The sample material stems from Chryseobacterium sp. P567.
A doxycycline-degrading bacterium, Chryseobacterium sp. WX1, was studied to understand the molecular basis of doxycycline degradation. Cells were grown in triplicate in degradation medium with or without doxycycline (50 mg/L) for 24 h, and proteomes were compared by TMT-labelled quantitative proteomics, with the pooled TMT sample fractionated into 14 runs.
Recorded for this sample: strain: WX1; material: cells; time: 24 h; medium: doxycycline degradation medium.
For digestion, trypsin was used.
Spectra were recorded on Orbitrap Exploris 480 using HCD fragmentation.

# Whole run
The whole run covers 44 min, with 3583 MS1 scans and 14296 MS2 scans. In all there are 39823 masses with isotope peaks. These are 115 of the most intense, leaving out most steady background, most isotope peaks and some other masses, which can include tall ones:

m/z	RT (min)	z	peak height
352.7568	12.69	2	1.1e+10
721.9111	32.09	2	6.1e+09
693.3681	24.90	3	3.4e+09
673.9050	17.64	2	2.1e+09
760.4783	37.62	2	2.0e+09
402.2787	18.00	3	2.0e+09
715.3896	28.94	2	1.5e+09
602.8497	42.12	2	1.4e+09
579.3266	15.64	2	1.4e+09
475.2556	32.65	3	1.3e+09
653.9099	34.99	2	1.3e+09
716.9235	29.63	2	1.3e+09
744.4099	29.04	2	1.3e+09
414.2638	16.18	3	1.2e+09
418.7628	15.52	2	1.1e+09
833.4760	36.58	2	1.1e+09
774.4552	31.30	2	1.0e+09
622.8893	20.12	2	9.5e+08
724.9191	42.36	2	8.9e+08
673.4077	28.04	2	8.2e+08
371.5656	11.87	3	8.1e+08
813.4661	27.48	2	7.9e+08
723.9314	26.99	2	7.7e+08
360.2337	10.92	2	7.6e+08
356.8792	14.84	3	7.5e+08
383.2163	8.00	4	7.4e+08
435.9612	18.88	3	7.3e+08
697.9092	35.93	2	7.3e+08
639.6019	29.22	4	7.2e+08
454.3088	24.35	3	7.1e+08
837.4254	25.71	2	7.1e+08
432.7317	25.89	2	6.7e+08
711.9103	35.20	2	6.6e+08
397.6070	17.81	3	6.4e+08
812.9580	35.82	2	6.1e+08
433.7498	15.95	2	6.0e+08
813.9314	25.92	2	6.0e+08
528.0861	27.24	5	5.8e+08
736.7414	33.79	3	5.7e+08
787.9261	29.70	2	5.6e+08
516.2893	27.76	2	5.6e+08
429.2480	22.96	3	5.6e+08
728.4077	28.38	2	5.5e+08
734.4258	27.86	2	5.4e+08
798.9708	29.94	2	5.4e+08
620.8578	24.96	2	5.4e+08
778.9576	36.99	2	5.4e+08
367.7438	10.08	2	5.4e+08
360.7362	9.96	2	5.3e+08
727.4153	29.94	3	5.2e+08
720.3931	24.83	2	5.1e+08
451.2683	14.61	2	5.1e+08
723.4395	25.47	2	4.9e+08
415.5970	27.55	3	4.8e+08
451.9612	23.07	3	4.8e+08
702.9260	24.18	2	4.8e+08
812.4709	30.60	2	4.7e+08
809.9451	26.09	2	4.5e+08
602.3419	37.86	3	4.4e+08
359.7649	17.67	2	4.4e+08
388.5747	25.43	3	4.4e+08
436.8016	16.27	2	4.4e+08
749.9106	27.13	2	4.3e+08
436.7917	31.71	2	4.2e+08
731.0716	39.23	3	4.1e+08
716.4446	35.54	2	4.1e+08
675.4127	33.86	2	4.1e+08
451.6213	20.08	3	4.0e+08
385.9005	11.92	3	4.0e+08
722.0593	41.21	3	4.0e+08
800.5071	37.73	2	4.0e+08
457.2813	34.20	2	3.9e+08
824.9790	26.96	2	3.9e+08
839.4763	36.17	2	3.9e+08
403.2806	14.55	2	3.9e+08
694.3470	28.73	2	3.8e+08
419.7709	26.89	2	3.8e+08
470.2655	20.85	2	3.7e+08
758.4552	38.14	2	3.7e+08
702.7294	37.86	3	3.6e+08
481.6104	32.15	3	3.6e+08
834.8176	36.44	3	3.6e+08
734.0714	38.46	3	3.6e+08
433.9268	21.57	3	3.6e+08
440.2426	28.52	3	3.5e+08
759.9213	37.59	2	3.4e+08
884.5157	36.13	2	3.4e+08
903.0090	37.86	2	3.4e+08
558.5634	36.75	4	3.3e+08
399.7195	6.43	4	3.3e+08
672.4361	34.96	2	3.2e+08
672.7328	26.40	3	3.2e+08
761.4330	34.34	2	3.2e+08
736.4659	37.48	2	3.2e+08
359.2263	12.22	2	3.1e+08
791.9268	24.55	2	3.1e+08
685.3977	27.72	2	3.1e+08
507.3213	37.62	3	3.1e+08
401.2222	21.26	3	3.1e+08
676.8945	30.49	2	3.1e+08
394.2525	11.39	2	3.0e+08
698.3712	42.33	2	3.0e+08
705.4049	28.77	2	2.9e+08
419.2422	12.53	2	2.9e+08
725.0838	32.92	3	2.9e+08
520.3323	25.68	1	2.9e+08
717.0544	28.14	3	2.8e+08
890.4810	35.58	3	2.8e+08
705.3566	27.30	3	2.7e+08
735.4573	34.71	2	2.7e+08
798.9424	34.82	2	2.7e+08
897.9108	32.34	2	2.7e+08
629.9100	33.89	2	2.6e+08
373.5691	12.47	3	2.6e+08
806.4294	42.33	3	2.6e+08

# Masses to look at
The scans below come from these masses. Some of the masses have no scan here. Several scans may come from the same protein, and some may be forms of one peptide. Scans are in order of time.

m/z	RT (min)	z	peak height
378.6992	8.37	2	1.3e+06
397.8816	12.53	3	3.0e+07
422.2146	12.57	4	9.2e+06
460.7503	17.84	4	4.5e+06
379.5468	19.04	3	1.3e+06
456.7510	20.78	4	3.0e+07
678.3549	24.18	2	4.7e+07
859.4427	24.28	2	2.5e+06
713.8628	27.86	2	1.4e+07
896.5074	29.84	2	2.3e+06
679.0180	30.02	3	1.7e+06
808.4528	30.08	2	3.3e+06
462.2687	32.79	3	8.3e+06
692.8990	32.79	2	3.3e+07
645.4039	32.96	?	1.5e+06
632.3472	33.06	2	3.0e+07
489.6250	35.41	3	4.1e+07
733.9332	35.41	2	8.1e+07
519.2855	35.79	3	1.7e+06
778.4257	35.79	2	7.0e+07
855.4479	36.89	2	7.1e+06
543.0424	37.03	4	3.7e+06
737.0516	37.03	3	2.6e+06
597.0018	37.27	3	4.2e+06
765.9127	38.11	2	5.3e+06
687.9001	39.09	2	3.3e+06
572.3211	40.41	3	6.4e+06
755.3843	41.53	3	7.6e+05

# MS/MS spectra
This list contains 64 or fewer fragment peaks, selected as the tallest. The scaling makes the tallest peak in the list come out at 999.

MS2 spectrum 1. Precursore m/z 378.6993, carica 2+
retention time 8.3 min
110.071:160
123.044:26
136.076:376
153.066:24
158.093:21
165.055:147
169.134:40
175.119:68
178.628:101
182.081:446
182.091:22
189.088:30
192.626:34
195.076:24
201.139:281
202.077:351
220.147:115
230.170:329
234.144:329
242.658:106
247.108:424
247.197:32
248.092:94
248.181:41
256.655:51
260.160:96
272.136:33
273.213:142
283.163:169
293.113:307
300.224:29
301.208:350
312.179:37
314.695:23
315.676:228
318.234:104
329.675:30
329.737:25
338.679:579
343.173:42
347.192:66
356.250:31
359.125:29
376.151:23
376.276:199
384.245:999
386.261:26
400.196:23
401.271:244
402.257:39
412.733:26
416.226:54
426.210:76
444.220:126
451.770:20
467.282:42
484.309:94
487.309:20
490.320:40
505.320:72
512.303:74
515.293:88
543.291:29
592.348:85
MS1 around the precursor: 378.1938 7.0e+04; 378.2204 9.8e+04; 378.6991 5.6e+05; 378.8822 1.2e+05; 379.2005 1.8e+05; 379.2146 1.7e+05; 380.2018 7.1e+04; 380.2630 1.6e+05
Peak identities: no ion series assigned
Proposed peptide: no confident match

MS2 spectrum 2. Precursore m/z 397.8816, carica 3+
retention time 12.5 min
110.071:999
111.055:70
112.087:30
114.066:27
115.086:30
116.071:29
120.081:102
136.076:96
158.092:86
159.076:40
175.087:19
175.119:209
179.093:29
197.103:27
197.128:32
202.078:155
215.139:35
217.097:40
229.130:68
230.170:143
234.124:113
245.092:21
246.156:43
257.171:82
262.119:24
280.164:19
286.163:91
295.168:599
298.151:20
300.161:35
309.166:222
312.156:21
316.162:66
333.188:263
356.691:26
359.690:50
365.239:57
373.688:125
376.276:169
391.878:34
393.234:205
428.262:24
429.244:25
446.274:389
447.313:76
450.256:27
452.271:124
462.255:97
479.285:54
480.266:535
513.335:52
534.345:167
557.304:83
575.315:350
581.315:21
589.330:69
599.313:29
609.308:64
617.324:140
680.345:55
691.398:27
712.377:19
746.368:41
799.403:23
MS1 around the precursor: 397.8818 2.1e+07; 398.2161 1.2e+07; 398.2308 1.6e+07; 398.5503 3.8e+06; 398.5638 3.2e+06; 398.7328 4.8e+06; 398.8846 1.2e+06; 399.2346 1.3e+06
Peak identities: 175.12 is y1, 246.16 is y2, 333.19 is y3, 446.27 is y4, 575.32 is y5, 712.38 is y6, 356.69 is y6++, 799.40 is y7, 393.23 is b1, 480.27 is b2, 617.32 is b3, 309.17 is b3++, 746.37 is b4, 373.69 is b4++, 158.09 is y1-NH3, 229.13 is y2-NH3, 316.16 is y3-NH3, 428.26 is y4-H2O, 429.24 is y4-NH3, 557.30 is y5-H2O, 462.26 is b2-H2O, 599.31 is b3-H2O, 300.16 is b3-H2O++, 365.24 is a1, 452.27 is a2, 589.33 is a3, 391.88 is precursor-H2O+++, 159.08 is SA internal, 110.07 is imm(H), 112.09 is imm(R-NH3), 136.08 is imm(Y), 230.17 is intact tag
Proposed peptide: (+229.16)-YSHELSAR (firm, 99%)

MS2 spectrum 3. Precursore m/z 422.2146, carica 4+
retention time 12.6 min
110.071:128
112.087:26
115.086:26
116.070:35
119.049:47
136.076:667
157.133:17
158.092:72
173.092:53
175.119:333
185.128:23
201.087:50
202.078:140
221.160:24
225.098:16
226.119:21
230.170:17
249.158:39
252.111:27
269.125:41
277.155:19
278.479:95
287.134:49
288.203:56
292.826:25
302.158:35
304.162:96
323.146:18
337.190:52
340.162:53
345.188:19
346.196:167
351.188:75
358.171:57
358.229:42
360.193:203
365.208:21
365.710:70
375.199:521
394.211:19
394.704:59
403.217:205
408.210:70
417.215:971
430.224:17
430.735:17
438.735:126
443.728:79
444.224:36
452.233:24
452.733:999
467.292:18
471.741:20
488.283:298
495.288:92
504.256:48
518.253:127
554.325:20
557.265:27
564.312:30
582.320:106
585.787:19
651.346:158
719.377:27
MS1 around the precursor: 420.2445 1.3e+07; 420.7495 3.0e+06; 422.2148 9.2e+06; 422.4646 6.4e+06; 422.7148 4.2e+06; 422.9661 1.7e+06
Peak identities: 175.12 is y1, 304.16 is y2, 375.20 is y3, 488.28 is y4, 651.35 is y5, 358.23 is b1, 495.29 is b2, 582.32 is b3, 719.38 is b4, 360.19 is b4++, 417.22 is b5++, 278.48 is b5+++, 452.73 is b6++, 302.16 is b6+++, 518.25 is b7++, 158.09 is y1-NH3, 287.13 is y2-NH3, 358.17 is y3-NH3, 564.31 is b3-H2O, 351.19 is b4-H2O++, 408.21 is b5-H2O++, 443.73 is b6-H2O++, 444.22 is b6-NH3++, 467.29 is a2, 554.33 is a3, 157.13 is LA-CO internal, 173.09 is AE-CO internal, 185.13 is LA internal, 201.09 is AE internal, 225.10 is HS internal, 249.16 is YL-CO internal, 252.11 is HN internal, 277.16 is YL internal, 323.15 is HNA internal, 110.07 is imm(H), 112.09 is imm(R-NH3), 136.08 is imm(Y), 230.17 is intact tag
Proposed peptide: (+229.16)-QHSHNAMYLAER (firm, 99%)

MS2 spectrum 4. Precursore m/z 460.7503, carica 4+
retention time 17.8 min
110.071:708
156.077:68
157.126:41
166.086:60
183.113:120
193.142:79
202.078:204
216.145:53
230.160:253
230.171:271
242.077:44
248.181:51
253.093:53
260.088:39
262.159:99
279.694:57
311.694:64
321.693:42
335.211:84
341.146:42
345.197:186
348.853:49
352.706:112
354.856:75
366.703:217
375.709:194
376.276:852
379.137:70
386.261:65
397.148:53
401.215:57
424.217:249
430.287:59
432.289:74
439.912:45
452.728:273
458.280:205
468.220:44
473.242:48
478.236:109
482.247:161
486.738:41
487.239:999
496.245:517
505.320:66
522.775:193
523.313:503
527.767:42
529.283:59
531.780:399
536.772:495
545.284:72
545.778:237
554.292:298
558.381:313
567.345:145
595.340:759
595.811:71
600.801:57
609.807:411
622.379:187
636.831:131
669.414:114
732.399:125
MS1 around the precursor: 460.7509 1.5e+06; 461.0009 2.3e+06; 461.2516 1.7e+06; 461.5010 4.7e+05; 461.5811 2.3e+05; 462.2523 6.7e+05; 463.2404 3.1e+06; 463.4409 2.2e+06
Peak identities: 376.28 is y1, 523.31 is y2, 262.16 is y2++, 622.38 is y3, 311.69 is y3++, 345.20 is b1, 458.28 is b2, 595.34 is b3, 732.40 is b4, 366.70 is b4++, 424.22 is b5++, 452.73 is b6++, 496.25 is b7++, 545.78 is b8++, 609.81 is b9++, 230.16 is y2-CH4SO++, 558.38 is y3-CH4SO, 279.69 is y3-CH4SO++, 487.24 is b7-H2O++, 536.77 is b8-H2O++, 600.80 is b9-H2O++, 430.29 is a2, 567.35 is a3, 242.08 is N(+0.98)GS-H2O internal, 253.09 is HN(+0.98) internal, 260.09 is N(+0.98)GS internal, 397.15 is HN(+0.98)GS internal, 110.07 is imm(H), 230.17 is intact tag
Proposed peptide: (+229.16)-DLHHN(+0.98)GSVQVM(+15.99)K(+229.16) (firm, 99%)

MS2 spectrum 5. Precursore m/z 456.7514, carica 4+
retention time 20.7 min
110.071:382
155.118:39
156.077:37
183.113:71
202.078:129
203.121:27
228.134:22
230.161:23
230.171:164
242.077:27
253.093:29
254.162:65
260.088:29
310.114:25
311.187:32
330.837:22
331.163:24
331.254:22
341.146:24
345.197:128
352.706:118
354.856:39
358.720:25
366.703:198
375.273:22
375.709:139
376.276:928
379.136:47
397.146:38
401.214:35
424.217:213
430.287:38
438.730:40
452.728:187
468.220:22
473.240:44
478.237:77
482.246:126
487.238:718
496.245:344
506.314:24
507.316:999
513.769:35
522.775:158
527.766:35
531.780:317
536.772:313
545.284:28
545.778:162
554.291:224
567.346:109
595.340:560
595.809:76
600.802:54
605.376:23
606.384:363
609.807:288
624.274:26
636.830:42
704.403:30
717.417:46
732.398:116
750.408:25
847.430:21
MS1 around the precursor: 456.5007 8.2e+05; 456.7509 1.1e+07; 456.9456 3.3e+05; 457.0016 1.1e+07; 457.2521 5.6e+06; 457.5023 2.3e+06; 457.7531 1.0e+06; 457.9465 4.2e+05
Against scan 4, this peptide measures about 16.00 Da lighter. The peaks in common include scan 4's b4, b4++, b5++, b6++, b7++, b8++, b9++ and y1. Shifted by that mass, divided by the ion's charge: that scan's y2 to 507.32, y2++ to 254.16, y3 to 606.38.
Peak identities: 376.28 is y1, 507.32 is y2, 254.16 is y2++, 606.38 is y3, 345.20 is b1, 595.34 is b3, 732.40 is b4, 366.70 is b4++, 847.43 is b5, 424.22 is b5++, 452.73 is b6++, 496.25 is b7++, 331.16 is b7+++, 545.78 is b8++, 609.81 is b9++, 717.42 is y4-NH3, 487.24 is b7-H2O++, 536.77 is b8-H2O++, 600.80 is b9-H2O++, 430.29 is a2, 567.35 is a3, 704.40 is a4, 228.13 is VQ internal, 242.08 is N(+0.98)GS-H2O internal, 253.09 is HN(+0.98) internal, 260.09 is N(+0.98)GS internal, 310.11 is HN(+0.98)G internal, 397.15 is HN(+0.98)GS internal, 110.07 is imm(H), 230.17 is intact tag
Proposed peptide: (+229.16)-DLHHN(+0.98)GSVQVMK(+229.16) (firm, 99%)

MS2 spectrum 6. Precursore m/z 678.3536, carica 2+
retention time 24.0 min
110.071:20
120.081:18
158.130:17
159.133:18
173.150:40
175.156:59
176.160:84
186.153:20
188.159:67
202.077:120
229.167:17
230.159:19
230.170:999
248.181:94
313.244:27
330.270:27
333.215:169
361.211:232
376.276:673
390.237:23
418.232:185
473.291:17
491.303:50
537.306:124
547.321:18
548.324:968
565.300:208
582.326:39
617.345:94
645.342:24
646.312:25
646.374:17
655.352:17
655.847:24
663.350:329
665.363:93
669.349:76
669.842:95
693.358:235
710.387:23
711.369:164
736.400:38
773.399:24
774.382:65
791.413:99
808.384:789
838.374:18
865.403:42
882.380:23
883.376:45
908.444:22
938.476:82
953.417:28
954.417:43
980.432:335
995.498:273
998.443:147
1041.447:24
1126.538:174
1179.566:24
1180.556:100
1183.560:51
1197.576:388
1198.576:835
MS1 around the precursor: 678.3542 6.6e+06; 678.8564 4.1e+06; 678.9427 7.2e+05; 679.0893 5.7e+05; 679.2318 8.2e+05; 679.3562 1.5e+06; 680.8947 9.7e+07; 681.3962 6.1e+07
Peak identities: 376.28 is y1, 491.30 is y2, 938.48 is y6, 418.23 is b2, 865.40 is b6, 980.43 is b7, 473.29 is y2-H2O, 390.24 is a2, 669.35 is precursor-H2O++, 669.84 is precursor-NH3++, 120.08 is imm(F), 230.17 is intact tag
Proposed peptide: (+229.16)-GMENGFDK(+229.16) (tentative, 45%); or (+229.16)-MGENGFDK(+229.16) (speculative, 35%); or (+229.16)-GMENFGDK(+229.16) (speculative, 10%)
The order of two neighbouring residues is in doubt.

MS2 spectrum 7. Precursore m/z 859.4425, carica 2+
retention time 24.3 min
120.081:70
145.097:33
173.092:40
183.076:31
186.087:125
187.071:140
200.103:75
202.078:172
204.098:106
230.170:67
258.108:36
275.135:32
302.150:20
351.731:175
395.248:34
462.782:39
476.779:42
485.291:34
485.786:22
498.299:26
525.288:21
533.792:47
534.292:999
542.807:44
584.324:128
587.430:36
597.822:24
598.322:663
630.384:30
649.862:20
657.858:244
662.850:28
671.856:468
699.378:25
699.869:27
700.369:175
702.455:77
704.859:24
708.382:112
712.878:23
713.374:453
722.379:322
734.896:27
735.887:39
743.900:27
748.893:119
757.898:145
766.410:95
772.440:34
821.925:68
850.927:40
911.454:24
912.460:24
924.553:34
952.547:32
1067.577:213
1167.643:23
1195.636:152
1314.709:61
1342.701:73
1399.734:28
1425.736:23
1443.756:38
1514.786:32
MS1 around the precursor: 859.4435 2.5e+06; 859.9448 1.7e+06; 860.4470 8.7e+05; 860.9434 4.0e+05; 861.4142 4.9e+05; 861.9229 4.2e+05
Peak identities: 204.10 is y2, 275.14 is y3, 587.43 is b1, 702.46 is b2, 952.55 is b4, 1067.58 is b5, 534.29 is b5++, 1195.64 is b6, 598.32 is b6++, 1342.70 is b7, 671.86 is b7++, 1443.76 is b8, 722.38 is b8++, 1514.79 is b9, 757.90 is b9++, 821.93 is b10++, 186.09 is y2-H2O, 187.07 is y2-NH3, 258.11 is y3-NH3, 525.29 is b5-H2O++, 662.85 is b7-H2O++, 1425.74 is b8-H2O, 713.37 is b8-H2O++, 748.89 is b9-H2O++, 924.55 is a4, 1167.64 is a6, 1314.71 is a7, 850.93 is precursor-NH3++, 145.10 is TA-CO internal, 173.09 is TA internal, 200.10 is AQ internal, 120.08 is imm(F), 230.17 is intact tag
Proposed peptide: (+229.16)-K(+229.16)DSYDQFTAQG (firm, 99%)

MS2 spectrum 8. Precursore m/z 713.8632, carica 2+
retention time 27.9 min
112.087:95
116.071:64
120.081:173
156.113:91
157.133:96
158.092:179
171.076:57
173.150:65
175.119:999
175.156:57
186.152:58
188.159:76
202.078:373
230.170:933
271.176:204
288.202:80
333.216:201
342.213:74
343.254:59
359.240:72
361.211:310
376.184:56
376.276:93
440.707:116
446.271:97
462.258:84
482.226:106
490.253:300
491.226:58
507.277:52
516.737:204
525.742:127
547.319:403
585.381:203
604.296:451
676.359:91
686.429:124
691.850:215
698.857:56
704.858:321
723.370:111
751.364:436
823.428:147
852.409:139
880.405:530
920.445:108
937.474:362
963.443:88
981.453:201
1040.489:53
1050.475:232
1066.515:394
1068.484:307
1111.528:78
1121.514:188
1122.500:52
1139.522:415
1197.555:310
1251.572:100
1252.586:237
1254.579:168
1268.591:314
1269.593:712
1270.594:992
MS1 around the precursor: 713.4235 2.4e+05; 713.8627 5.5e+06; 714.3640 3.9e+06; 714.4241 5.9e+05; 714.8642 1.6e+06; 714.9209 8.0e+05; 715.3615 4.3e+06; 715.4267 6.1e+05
Peak identities: 175.12 is y1, 288.20 is y2, 359.24 is y3, 446.27 is y4, 547.32 is y5, 676.36 is y6, 823.43 is y7, 937.47 is y8, 1066.52 is y9, 361.21 is b1, 490.25 is b2, 604.30 is b3, 751.36 is b4, 880.41 is b5, 981.45 is b6, 1068.48 is b7, 1139.52 is b8, 158.09 is y1-NH3, 271.18 is y2-NH3, 342.21 is y3-NH3, 920.45 is y8-NH3, 963.44 is b6-H2O, 1050.48 is b7-H2O, 1121.51 is b8-H2O, 1122.50 is b8-NH3, 333.22 is a1, 462.26 is a2, 723.37 is a4, 852.41 is a5, 1040.49 is a7, 1111.53 is a8, 704.86 is precursor-H2O++, 112.09 is imm(R-NH3), 120.08 is imm(F), 230.17 is intact tag
Proposed peptide: (+229.16)-MENFETSAIR (firm, 99%)

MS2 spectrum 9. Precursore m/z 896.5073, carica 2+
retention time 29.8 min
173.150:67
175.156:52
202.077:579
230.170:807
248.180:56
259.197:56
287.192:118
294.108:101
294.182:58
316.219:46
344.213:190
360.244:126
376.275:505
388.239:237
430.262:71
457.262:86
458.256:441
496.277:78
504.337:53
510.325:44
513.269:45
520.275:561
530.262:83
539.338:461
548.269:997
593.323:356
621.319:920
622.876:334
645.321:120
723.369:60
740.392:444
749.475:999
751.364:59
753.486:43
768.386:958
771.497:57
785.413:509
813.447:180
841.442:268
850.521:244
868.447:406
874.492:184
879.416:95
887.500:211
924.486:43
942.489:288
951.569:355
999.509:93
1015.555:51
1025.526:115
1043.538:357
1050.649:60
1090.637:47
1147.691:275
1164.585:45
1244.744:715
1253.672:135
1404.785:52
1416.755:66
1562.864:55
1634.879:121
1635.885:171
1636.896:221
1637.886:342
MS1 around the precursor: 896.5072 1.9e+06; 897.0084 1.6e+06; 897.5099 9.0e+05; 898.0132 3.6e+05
Peak identities: 376.28 is y1, 539.34 is y2, 749.48 is y4, 850.52 is y5, 951.57 is y6, 1147.69 is y8, 1244.74 is y9, 622.88 is y9++, 1404.79 is y10, 287.19 is b1, 388.24 is b2, 548.27 is b3, 645.32 is b4, 841.44 is b6, 942.49 is b7, 1043.54 is b8, 1253.67 is b10, 530.26 is b3-H2O, 924.49 is b7-H2O, 1025.53 is b8-H2O, 259.20 is a1, 360.24 is a2, 520.28 is a3, 813.45 is a6, 887.50 is precursor-H2O++, 294.18 is PPV internal, 496.28 is PPVTT internal, 230.17 is intact tag
Proposed peptide: (+229.16)-GTC(+57.02)PPVTTPIYK(+229.16) (firm, 99%)

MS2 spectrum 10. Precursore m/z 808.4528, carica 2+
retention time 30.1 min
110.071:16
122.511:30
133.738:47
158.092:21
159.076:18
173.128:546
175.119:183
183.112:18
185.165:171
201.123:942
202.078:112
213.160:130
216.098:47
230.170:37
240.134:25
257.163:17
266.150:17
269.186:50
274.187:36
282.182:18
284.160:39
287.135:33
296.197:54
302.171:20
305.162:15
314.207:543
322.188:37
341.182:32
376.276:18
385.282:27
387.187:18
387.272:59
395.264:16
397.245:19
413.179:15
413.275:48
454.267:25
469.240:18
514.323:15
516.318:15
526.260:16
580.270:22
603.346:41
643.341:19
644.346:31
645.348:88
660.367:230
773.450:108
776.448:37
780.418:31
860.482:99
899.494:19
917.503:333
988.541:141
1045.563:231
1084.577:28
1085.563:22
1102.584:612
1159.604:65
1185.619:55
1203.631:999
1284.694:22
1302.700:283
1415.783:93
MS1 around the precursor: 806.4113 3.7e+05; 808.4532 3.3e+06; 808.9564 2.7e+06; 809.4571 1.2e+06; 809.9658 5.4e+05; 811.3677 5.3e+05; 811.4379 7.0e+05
Peak identities: 175.12 is y1, 274.19 is y2, 387.27 is y3, 516.32 is y4, 603.35 is y5, 660.37 is y6, 773.45 is y7, 860.48 is y8, 917.50 is y9, 988.54 is y10, 1045.56 is y11, 1102.58 is y12, 1203.63 is y13, 1302.70 is y14, 1415.78 is y15, 201.12 is b2, 314.21 is b3, 413.28 is b4, 514.32 is b5, 158.09 is y1-NH3, 257.16 is y2-NH3, 643.34 is y6-NH3, 899.49 is y9-H2O, 1084.58 is y12-H2O, 1085.56 is y12-NH3, 1185.62 is y13-H2O, 1284.69 is y14-H2O, 183.11 is b2-H2O, 296.20 is b3-H2O, 395.26 is b4-H2O, 173.13 is a2, 385.28 is a4, 159.08 is TG internal, 185.17 is VL-CO internal, 213.16 is VL internal, 216.10 is TGG internal, 287.14 is TGGA internal, 387.19 is IGSE internal
Proposed peptide: TVLVTGGAGSIGSEIVR (firm, 99%)

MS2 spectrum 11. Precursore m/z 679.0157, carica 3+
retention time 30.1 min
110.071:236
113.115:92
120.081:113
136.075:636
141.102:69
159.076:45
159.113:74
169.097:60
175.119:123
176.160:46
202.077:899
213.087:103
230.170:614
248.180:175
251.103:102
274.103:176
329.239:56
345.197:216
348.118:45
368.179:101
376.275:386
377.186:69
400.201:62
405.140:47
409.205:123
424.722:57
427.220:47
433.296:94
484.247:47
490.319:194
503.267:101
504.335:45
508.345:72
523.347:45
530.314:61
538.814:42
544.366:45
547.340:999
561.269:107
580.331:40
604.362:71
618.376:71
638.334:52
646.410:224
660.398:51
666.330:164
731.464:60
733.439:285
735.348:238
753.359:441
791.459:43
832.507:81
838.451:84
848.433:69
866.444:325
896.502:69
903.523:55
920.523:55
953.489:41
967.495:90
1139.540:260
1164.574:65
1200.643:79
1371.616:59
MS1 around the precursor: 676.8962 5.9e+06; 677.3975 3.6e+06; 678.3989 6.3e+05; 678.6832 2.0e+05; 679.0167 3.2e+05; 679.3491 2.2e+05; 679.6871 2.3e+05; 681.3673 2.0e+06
Peak identities: 376.28 is y1, 490.32 is y2, 547.34 is y3, 646.41 is y4, 733.44 is y5, 896.50 is y6, 345.20 is b1, 503.27 is b3, 666.33 is b4, 753.36 is b5, 866.44 is b6, 967.50 is b7, 1139.54 is b9, 530.31 is y3-NH3, 735.35 is b5-H2O, 848.43 is b6-H2O, 1371.62 is b11-H2O, 638.33 is a4, 838.45 is a6, 159.08 is GT internal, 251.10 is YS internal, 274.10 is TGD internal, 136.08 is imm(Y), 230.17 is intact tag
Proposed peptide: (+229.16)-N(+0.98)GTYSLTGDYSVGNK(+229.16) (firm, 99%)

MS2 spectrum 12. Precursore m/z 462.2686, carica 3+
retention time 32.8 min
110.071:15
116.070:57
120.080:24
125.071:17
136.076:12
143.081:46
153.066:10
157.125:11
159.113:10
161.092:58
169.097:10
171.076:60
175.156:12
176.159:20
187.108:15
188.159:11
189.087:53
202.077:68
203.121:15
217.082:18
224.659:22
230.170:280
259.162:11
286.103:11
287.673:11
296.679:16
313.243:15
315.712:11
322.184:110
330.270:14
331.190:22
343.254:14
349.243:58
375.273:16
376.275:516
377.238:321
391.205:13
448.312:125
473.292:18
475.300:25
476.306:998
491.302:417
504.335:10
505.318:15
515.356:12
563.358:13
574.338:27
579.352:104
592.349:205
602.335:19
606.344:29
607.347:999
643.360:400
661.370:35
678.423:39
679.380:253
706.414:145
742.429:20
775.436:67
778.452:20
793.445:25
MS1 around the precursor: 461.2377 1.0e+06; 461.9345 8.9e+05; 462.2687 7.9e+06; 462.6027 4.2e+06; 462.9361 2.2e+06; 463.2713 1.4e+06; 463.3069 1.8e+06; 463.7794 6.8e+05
Peak identities: 376.28 is y1, 491.30 is y2, 592.35 is y3, 296.68 is y3++, 679.38 is y4, 778.45 is y5, 377.24 is b1, 476.31 is b2, 607.35 is b3, 706.41 is b4, 793.45 is b5, 473.29 is y2-H2O, 574.34 is y3-H2O, 287.67 is y3-H2O++, 661.37 is y4-H2O, 331.19 is y4-H2O++, 775.44 is b5-H2O, 349.24 is a1, 448.31 is a2, 579.35 is a3, 678.42 is a4, 159.11 is VS-CO internal, 161.09 is ST-CO internal, 169.10 is VS-H2O internal, 171.08 is ST-H2O internal, 187.11 is VS internal, 189.09 is ST internal, 217.08 is TD internal, 120.08 is imm(F), 230.17 is intact tag
Proposed peptide: (+229.16)-FVMVSTDK(+229.16) (firm, 99%)

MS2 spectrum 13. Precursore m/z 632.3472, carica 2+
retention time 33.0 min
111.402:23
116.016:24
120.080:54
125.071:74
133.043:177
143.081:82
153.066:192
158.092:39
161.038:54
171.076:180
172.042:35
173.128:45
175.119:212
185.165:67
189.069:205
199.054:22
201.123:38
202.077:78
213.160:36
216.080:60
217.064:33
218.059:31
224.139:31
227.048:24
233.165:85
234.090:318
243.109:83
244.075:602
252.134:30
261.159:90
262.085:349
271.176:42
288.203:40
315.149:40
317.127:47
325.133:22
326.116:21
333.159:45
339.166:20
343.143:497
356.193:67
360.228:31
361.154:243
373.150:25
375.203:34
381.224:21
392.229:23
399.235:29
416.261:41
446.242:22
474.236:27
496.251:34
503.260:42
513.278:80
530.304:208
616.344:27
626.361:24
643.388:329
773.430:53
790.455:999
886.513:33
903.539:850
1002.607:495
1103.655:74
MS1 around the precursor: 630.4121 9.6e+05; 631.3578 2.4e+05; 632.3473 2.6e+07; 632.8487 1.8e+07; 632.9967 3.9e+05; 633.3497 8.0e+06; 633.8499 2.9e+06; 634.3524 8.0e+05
Peak identities: 175.12 is y1, 288.20 is y2, 416.26 is y3, 530.30 is y4, 643.39 is y5, 790.46 is y6, 903.54 is y7, 1002.61 is y8, 1103.66 is y9, 262.09 is b2, 361.15 is b3, 474.24 is b4, 158.09 is y1-NH3, 271.18 is y2-NH3, 399.24 is y3-NH3, 513.28 is y4-NH3, 626.36 is y5-NH3, 773.43 is y6-NH3, 886.51 is y7-NH3, 244.08 is b2-H2O, 343.14 is b3-H2O, 133.04 is a1, 234.09 is a2, 333.16 is a3, 446.24 is a4, 173.13 is TV-CO internal, 185.17 is VI-CO internal, 201.12 is TV internal, 213.16 is VI internal, 233.17 is IF-CO internal, 243.11 is NQ internal, 261.16 is IF internal, 356.19 is INQ internal, 360.23 is VIF internal, 375.20 is FIN internal, 503.26 is FINQ internal, 120.08 is imm(F)
Proposed peptide: C(+57.02)TVIFINQLR (firm, 99%)

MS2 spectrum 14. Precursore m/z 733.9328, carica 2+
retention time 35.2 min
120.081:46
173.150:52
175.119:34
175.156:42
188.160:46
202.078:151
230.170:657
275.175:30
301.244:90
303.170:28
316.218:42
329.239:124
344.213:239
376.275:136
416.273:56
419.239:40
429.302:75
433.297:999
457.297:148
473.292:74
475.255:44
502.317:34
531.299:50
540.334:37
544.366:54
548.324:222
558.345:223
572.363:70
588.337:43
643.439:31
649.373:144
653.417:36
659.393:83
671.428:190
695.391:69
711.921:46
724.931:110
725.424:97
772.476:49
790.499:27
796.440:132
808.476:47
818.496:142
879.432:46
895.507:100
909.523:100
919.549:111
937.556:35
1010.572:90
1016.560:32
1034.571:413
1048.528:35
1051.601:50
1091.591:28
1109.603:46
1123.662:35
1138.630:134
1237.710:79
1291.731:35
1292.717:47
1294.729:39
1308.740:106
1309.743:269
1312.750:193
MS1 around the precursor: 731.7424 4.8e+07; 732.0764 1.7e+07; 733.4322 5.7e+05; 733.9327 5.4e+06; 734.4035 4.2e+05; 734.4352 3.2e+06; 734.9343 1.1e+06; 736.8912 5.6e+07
Peak identities: 376.28 is y1, 433.30 is y2, 548.32 is y3, 695.39 is y4, 808.48 is y5, 895.51 is y6, 1051.60 is y8, 1138.63 is y9, 329.24 is b1, 416.27 is b2, 473.29 is b3, 572.36 is b4, 659.39 is b5, 772.48 is b6, 919.55 is b7, 1034.57 is b8, 1091.59 is b9, 531.30 is y3-NH3, 1016.56 is b8-H2O, 301.24 is a1, 544.37 is a4, 724.93 is precursor-H2O++, 725.42 is precursor-NH3++, 120.08 is imm(F), 230.17 is intact tag
Proposed peptide: (+229.16)-VSGVSLFDGK(+229.16) (firm, 99%)

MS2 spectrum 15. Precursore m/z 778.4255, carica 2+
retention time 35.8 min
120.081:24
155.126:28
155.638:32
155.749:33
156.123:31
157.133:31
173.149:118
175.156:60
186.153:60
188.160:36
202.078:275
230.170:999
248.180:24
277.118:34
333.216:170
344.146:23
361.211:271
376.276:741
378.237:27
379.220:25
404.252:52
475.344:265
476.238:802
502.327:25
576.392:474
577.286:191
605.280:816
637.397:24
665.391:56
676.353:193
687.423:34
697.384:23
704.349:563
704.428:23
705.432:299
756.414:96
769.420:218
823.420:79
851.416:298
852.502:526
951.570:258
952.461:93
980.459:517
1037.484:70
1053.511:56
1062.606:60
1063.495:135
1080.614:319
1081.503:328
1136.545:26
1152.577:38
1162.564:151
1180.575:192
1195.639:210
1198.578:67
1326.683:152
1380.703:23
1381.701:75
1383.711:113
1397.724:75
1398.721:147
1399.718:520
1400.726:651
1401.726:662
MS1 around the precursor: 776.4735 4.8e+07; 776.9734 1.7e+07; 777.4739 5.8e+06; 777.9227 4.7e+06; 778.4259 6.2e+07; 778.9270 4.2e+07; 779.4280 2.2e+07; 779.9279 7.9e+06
Peak identities: 376.28 is y1, 475.34 is y2, 576.39 is y3, 705.43 is y4, 852.50 is y5, 951.57 is y6, 1080.61 is y7, 1195.64 is y8, 361.21 is b1, 476.24 is b2, 605.28 is b3, 704.35 is b4, 851.42 is b5, 980.46 is b6, 1081.50 is b7, 1180.58 is b8, 687.42 is y4-H2O, 1062.61 is y7-H2O, 1063.50 is b7-H2O, 1162.56 is b8-H2O, 333.22 is a1, 577.29 is a3, 676.35 is a4, 823.42 is a5, 952.46 is a6, 1053.51 is a7, 1152.58 is a8, 769.42 is precursor-H2O++, 277.12 is FE internal, 344.15 is DEV internal, 120.08 is imm(F), 230.17 is intact tag
Proposed peptide: (+229.16)-MDEVFETVK(+229.16) (firm, 99%)

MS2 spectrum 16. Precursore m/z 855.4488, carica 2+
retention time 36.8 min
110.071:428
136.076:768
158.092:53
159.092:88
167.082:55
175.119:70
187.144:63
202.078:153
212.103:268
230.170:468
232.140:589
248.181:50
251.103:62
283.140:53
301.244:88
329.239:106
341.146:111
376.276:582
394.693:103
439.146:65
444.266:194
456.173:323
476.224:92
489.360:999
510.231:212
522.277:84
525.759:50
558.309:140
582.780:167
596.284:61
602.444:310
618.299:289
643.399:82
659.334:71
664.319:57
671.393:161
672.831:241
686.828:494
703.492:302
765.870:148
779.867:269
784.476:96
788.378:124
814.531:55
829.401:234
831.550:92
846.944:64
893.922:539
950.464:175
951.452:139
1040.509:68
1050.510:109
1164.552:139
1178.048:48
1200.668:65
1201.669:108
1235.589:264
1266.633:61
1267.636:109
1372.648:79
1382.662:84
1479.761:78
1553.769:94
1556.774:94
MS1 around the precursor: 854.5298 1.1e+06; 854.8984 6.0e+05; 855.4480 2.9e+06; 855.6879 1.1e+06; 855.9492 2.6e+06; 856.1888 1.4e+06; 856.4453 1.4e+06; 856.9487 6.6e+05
Peak identities: 175.12 is y1, 232.14 is y2, 510.23 is y4, 1266.63 is y11, 329.24 is b1, 444.27 is b2, 558.31 is b3, 671.39 is b4, 784.48 is b5, 1200.67 is b9, 158.09 is y1-NH3, 301.24 is a1, 643.40 is a4, 846.94 is precursor-NH3++, 136.08 is imm(Y), 230.17 is intact tag
Proposed peptide: (+229.16)-VDNIISTIDYN(+0.98)GR (firm, 98%)

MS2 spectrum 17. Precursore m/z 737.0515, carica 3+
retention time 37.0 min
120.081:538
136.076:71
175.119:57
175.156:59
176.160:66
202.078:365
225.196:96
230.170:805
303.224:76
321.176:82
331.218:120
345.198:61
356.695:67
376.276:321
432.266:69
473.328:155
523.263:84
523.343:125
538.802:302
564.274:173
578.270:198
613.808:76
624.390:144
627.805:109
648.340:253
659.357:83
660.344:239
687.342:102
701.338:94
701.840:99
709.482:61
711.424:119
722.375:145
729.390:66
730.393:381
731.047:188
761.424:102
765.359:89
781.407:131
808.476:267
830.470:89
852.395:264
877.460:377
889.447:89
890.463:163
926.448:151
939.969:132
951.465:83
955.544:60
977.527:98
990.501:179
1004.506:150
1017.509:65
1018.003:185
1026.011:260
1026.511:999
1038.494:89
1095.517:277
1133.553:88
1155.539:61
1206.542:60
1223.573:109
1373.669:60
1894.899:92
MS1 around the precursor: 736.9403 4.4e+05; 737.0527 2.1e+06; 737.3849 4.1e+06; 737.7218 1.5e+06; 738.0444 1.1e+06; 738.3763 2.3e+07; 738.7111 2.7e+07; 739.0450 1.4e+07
Peak identities: 376.28 is y1, 523.34 is y2, 624.39 is y3, 711.42 is y4, 808.48 is y5, 955.54 is y6, 660.34 is y9++, 781.41 is y11++, 889.45 is y13++, 939.97 is y14++, 331.22 is b1, 432.27 is b2, 648.34 is b4, 761.42 is b5, 890.46 is b6, 1004.51 is b7, 1155.54 is b8, 303.22 is a1, 731.05 is precursor-H2O+++, 120.08 is imm(F), 230.17 is intact tag
Proposed peptide: (+229.16)-TTSEIENEVFPSTFK(+229.16) with a sodium ion in place of a proton (+21.982 Da) (unlocalised) (good, 90%)

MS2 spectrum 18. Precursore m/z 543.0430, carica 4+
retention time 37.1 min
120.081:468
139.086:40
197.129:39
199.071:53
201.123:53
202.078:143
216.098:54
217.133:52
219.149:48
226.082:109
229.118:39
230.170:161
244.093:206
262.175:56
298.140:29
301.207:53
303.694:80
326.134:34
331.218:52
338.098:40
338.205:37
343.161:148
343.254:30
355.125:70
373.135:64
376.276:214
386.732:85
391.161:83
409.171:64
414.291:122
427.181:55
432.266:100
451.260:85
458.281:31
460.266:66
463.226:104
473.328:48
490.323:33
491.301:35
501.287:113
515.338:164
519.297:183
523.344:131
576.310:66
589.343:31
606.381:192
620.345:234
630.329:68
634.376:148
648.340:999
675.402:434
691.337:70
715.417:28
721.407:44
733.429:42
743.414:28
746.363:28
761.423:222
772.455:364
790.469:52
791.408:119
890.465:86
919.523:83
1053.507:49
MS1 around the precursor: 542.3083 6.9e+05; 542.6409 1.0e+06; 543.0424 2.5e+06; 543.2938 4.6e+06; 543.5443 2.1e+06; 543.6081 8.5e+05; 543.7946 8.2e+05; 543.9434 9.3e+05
Compared with scan 17, this peptide measures about 39.99 Da lighter. The peaks in common include that scan's b1, b2, b4, b5, b6, y1 and y2.
Peak identities: 376.28 is y1, 523.34 is y2, 262.18 is y2++, 606.38 is y3, 303.69 is y3++, 790.47 is y5, 331.22 is b1, 432.27 is b2, 519.30 is b3, 648.34 is b4, 761.42 is b5, 890.47 is b6, 675.40 is y4-H2O, 338.21 is y4-H2O++, 772.46 is y5-H2O, 386.73 is y5-H2O++, 919.52 is y6-H2O, 460.27 is y6-H2O++, 501.29 is b3-H2O, 630.33 is b4-H2O, 743.41 is b5-H2O, 491.30 is a3, 620.35 is a4, 733.43 is a5, 201.12 is EV-CO internal, 216.10 is EN-CO internal, 226.08 is EN-H2O internal, 229.12 is EV internal, 244.09 is EN internal, 343.16 is NEV internal, 355.13 is ENE-H2O internal, 373.14 is ENE internal, 120.08 is imm(F), 230.17 is intact tag
Proposed peptide: (+229.16)-TTSEIENEVFPST(-18.01)FK(+229.16) (good, 90%)

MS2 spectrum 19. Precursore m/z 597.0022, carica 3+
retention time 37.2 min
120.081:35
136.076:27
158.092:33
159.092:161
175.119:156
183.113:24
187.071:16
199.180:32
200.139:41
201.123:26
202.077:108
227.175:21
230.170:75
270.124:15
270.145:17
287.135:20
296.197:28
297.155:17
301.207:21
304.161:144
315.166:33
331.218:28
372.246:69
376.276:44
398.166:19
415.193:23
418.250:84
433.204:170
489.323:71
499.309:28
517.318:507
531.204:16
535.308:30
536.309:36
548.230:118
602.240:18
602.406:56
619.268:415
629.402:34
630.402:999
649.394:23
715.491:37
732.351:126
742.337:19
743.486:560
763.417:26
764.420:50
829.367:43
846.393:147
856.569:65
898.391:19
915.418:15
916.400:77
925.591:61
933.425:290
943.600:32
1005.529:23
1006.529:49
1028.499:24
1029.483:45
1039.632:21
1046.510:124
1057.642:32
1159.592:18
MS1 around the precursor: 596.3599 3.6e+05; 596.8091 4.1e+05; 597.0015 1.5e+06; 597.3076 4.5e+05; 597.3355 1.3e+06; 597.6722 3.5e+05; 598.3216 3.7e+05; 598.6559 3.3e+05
Peak identities: 175.12 is y1, 304.16 is y2, 433.20 is y3, 548.23 is y4, 619.27 is y5, 732.35 is y6, 846.39 is y7, 933.43 is y8, 1046.51 is y9, 1159.59 is y10, 331.22 is b1, 418.25 is b2, 517.32 is b3, 630.40 is b4, 743.49 is b5, 856.57 is b6, 943.60 is b7, 1057.64 is b8, 158.09 is y1-NH3, 287.14 is y2-NH3, 415.19 is y3-H2O, 531.20 is y4-NH3, 602.24 is y5-NH3, 829.37 is y7-NH3, 915.42 is y8-H2O, 916.40 is y8-NH3, 1028.50 is y9-H2O, 1029.48 is y9-NH3, 499.31 is b3-H2O, 925.59 is b7-H2O, 1039.63 is b8-H2O, 489.32 is a3, 602.41 is a4, 715.49 is a5, 183.11 is LS-H2O internal, 187.07 is AD internal, 199.18 is II-CO internal, 201.12 is LS internal, 227.18 is II internal, 297.16 is LSN-H2O internal, 315.17 is LSN internal, 230.17 is intact tag
Proposed peptide: (+229.16)-TSVIILSNIADEER (firm, 99%)

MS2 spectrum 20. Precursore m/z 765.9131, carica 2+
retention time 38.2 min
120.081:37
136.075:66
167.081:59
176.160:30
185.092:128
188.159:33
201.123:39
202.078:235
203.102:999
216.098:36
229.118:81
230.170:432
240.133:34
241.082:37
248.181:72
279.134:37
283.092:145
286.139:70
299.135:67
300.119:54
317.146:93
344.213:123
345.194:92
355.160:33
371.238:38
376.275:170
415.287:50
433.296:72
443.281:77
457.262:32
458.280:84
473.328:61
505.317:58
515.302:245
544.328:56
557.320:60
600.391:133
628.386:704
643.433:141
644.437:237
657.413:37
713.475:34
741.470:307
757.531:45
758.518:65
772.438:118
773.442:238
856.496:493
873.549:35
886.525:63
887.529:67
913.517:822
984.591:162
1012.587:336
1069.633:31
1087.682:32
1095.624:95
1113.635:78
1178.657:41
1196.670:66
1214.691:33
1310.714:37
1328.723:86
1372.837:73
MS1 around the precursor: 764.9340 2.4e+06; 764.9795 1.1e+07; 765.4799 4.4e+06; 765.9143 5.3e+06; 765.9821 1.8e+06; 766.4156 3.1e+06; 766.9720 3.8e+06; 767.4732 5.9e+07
Peak identities: 203.10 is y2, 317.15 is y3, 345.19 is b1, 458.28 is b2, 515.30 is b3, 628.39 is b4, 741.47 is b5, 856.50 is b6, 913.52 is b7, 1012.59 is b8, 1113.64 is b9, 1214.69 is b10, 1328.72 is b11, 185.09 is y2-H2O, 299.14 is y3-H2O, 300.12 is y3-NH3, 1095.62 is b9-H2O, 1196.67 is b10-H2O, 1310.71 is b11-H2O, 600.39 is a4, 713.48 is a5, 984.59 is a8, 201.12 is VT internal, 216.10 is TN internal, 229.12 is LD internal, 286.14 is LDG internal, 230.17 is intact tag
Proposed peptide: (+229.16)-DLGILDGVTTNPS (firm, 99%)

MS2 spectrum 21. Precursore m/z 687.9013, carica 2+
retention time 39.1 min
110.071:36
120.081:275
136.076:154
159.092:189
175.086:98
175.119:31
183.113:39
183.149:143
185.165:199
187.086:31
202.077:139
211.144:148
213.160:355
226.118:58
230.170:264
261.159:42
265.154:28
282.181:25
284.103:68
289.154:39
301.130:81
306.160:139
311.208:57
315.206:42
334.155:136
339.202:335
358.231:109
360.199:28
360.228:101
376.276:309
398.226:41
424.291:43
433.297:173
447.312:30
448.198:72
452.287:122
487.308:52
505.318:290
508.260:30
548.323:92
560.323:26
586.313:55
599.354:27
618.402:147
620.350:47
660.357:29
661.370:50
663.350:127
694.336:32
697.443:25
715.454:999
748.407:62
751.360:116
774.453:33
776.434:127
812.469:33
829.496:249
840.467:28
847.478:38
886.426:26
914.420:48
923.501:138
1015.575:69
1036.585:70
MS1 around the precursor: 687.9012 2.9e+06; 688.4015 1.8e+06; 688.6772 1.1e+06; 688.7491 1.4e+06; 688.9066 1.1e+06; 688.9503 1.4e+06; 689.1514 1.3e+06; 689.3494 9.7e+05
Peak identities: 376.28 is y1, 505.32 is y2, 618.40 is y3, 715.45 is y4, 358.23 is y4++, 829.50 is y5, 1015.58 is y6, 213.16 is b2, 360.23 is b3, 487.31 is y2-H2O, 697.44 is y4-H2O, 812.47 is y5-NH3, 185.17 is a2, 183.15 is PL-CO internal, 211.14 is PL internal, 301.13 is WN internal, 306.16 is FW-CO internal, 334.16 is FW internal, 448.20 is FWN internal, 120.08 is imm(F), 159.09 is imm(W), 230.17 is intact tag
Proposed peptide: IVFWNPLEK(+229.16) (firm, 99%)

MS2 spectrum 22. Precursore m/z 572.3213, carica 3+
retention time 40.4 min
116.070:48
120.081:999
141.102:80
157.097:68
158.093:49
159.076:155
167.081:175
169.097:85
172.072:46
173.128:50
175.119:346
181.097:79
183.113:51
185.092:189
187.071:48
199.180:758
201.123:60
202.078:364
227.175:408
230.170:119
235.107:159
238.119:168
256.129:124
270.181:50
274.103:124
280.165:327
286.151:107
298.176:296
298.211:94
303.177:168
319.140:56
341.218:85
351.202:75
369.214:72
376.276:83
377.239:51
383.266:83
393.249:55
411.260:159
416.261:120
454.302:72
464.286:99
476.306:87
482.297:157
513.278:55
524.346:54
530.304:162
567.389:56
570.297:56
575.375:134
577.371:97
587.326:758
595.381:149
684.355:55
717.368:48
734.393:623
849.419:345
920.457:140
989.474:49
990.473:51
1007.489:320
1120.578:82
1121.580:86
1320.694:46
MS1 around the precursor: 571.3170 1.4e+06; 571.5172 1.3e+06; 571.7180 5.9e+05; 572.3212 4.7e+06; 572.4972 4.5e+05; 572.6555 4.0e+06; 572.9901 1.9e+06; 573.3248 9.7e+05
Peak identities: 175.12 is y1, 303.18 is y2, 416.26 is y3, 530.30 is y4, 587.33 is y5, 734.39 is y6, 849.42 is y7, 920.46 is y8, 1007.49 is y9, 1120.58 is y10, 1320.69 is y12, 227.18 is b2, 298.21 is b3, 482.30 is b5, 595.38 is b6, 158.09 is y1-NH3, 286.15 is y2-NH3, 513.28 is y4-NH3, 570.30 is y5-NH3, 717.37 is y6-NH3, 989.47 is y9-H2O, 464.29 is b5-H2O, 577.37 is b6-H2O, 199.18 is a2, 454.30 is a5, 567.39 is a6, 141.10 is AP-CO internal, 157.10 is PS-CO internal, 159.08 is SA internal, 167.08 is PS-H2O internal, 169.10 is AP internal, 172.07 is GN internal, 173.13 is SL-CO internal, 183.11 is SL-H2O internal, 185.09 is PS internal, 187.07 is AD internal, 201.12 is SL internal, 238.12 is APS-H2O internal, 256.13 is APS internal, 274.10 is SAD internal, 280.17 is PSL-H2O internal, 298.18 is PSL internal, 319.14 is FGN internal, 369.21 is IAPS internal, 411.26 is PSLL internal, 120.08 is imm(F), 990.47 is y9-H2O 13C, 1121.58 is y10 13C
Proposed peptide: LIAPSLLSADFGNLQR (firm, 99%)

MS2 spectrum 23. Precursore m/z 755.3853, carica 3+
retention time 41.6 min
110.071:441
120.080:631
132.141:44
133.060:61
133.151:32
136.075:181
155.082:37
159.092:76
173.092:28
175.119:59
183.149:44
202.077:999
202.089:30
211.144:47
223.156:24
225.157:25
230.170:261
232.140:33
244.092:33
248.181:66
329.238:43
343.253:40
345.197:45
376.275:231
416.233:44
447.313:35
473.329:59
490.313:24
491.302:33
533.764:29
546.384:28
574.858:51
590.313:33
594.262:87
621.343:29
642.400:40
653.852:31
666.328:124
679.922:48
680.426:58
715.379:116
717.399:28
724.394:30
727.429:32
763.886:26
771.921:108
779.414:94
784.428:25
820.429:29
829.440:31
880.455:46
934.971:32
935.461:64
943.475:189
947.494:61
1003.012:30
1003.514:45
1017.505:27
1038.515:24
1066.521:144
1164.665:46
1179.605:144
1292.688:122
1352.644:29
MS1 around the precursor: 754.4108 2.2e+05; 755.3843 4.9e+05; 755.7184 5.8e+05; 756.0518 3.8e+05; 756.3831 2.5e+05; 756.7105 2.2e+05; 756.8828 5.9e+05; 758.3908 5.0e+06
Peak identities: 133.06 is y2, 345.20 is b1, 416.23 is b2, 666.33 is b4, 779.41 is b5, 880.46 is b6, 1066.52 is b8, 1179.61 is b9, 1292.69 is b10, 715.38 is b11++, 771.92 is b12++, 943.48 is b16++, 820.43 is b13-NH3++, 110.07 is imm(H), 120.08 is imm(F), 136.08 is imm(Y), 230.17 is intact tag
Proposed peptide: (+229.16)-DASYITGEIIHINGGDFVGG (firm, 99%)

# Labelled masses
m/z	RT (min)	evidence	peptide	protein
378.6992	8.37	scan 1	not assigned	-
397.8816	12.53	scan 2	(+229.16)-YSHELSAR	Carbon-nitrogen hydrolase (A0A411DM01)
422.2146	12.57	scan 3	(+229.16)-QHSHNAMYLAER	Aminotransferase class I/II-fold pyridoxal phosphate-dependent enzyme (A0A411DLP4)
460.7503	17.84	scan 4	(+229.16)-DLHHN(+0.98)GSVQVM(+15.99)K(+229.16)	Carbon-nitrogen hydrolase (A0A411DM01)
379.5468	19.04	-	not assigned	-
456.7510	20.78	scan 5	(+229.16)-DLHHN(+0.98)GSVQVMK(+229.16)	Carbon-nitrogen hydrolase (A0A411DM01)
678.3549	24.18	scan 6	(+229.16)-GMENGFDK(+229.16) (only a guess)	ABC transporter permease (A0A411DJR0), if the peptide is right
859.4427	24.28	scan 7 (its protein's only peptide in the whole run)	(+229.16)-K(+229.16)DSYDQFTAQG	GatB/YqeY domain-containing protein (A0A411DSA0) (rests on one peptide)
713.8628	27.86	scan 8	(+229.16)-MENFETSAIR	metZ
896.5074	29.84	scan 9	(+229.16)-GTC(+57.02)PPVTTPIYK(+229.16)	Gliding motility-associated C-terminal domain-containing protein (A0A411DHS2)
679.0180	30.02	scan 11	(+229.16)-N(+0.98)GTYSLTGDYSVGNK(+229.16)	ABC transporter permease (A0A411DJR0)
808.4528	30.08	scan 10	TVLVTGGAGSIGSEIVR	Polysaccharide biosynthesis protein (A0A411DJQ9)
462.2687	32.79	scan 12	(+229.16)-FVMVSTDK(+229.16)	Polysaccharide biosynthesis protein (A0A411DJQ9)
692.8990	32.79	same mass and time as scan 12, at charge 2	(+229.16)-FVMVSTDK(+229.16)	Polysaccharide biosynthesis protein (A0A411DJQ9)
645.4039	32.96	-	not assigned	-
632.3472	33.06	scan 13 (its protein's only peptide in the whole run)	C(+57.02)TVIFINQLR	recA (rests on one peptide)
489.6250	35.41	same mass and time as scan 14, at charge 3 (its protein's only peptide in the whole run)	(+229.16)-VSGVSLFDGK(+229.16)	TonB-dependent receptor (A0AAD0YV27) (rests on one peptide)
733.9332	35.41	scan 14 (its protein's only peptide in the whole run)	(+229.16)-VSGVSLFDGK(+229.16)	TonB-dependent receptor (A0AAD0YV27) (rests on one peptide)
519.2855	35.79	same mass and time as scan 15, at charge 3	(+229.16)-MDEVFETVK(+229.16)	Ubiquinone-dependent pyruvate dehydrogenase (A0A411DP70)
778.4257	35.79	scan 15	(+229.16)-MDEVFETVK(+229.16)	Ubiquinone-dependent pyruvate dehydrogenase (A0A411DP70)
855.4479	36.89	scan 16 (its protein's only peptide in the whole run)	(+229.16)-VDNIISTIDYN(+0.98)GR	Transketolase (A0A411DQ28) (rests on one peptide)
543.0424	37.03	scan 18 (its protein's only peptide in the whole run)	(+229.16)-TTSEIENEVFPST(-18.01)FK(+229.16)	NUDIX domain-containing protein (A0A411DIT4) (rests on one peptide)
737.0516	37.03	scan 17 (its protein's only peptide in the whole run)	(+229.16)-TTSEIENEVFPSTFK(+229.16) and a sodium ion in place of a proton (+21.982 Da), position not fixed by the fragments	NUDIX domain-containing protein (A0A411DIT4) (rests on one peptide)
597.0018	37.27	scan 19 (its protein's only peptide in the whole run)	(+229.16)-TSVIILSNIADEER	Class A beta-lactamase-related serine hydrolase (A0A411DHR3) (rests on one peptide)
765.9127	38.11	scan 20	(+229.16)-DLGILDGVTTNPS	fsa
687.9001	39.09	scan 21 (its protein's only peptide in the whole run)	IVFWNPLEK(+229.16)	non-specific protein-tyrosine kinase (A0A411DQV5) (rests on one peptide)
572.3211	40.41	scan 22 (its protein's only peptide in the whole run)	LIAPSLLSADFGNLQR	rpe (rests on one peptide)
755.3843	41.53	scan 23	(+229.16)-DASYITGEIIHINGGDFVGG	SDR family oxidoreductase (A0A411DM69)

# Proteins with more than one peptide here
- Scans 2, 4 and 5: 2 peptides of Carbon-nitrogen hydrolase (EU348_09445, A0A411DM01, Chryseobacterium indologenes). These scans cover residues 144-151 and 477-488 of its 500 residues.
- Scans 10 and 12: 2 peptides of Polysaccharide biosynthesis protein (EU348_05115, A0A411DJQ9, Chryseobacterium indologenes). These scans cover residues 305-321 and 424-431 of its 642 residues.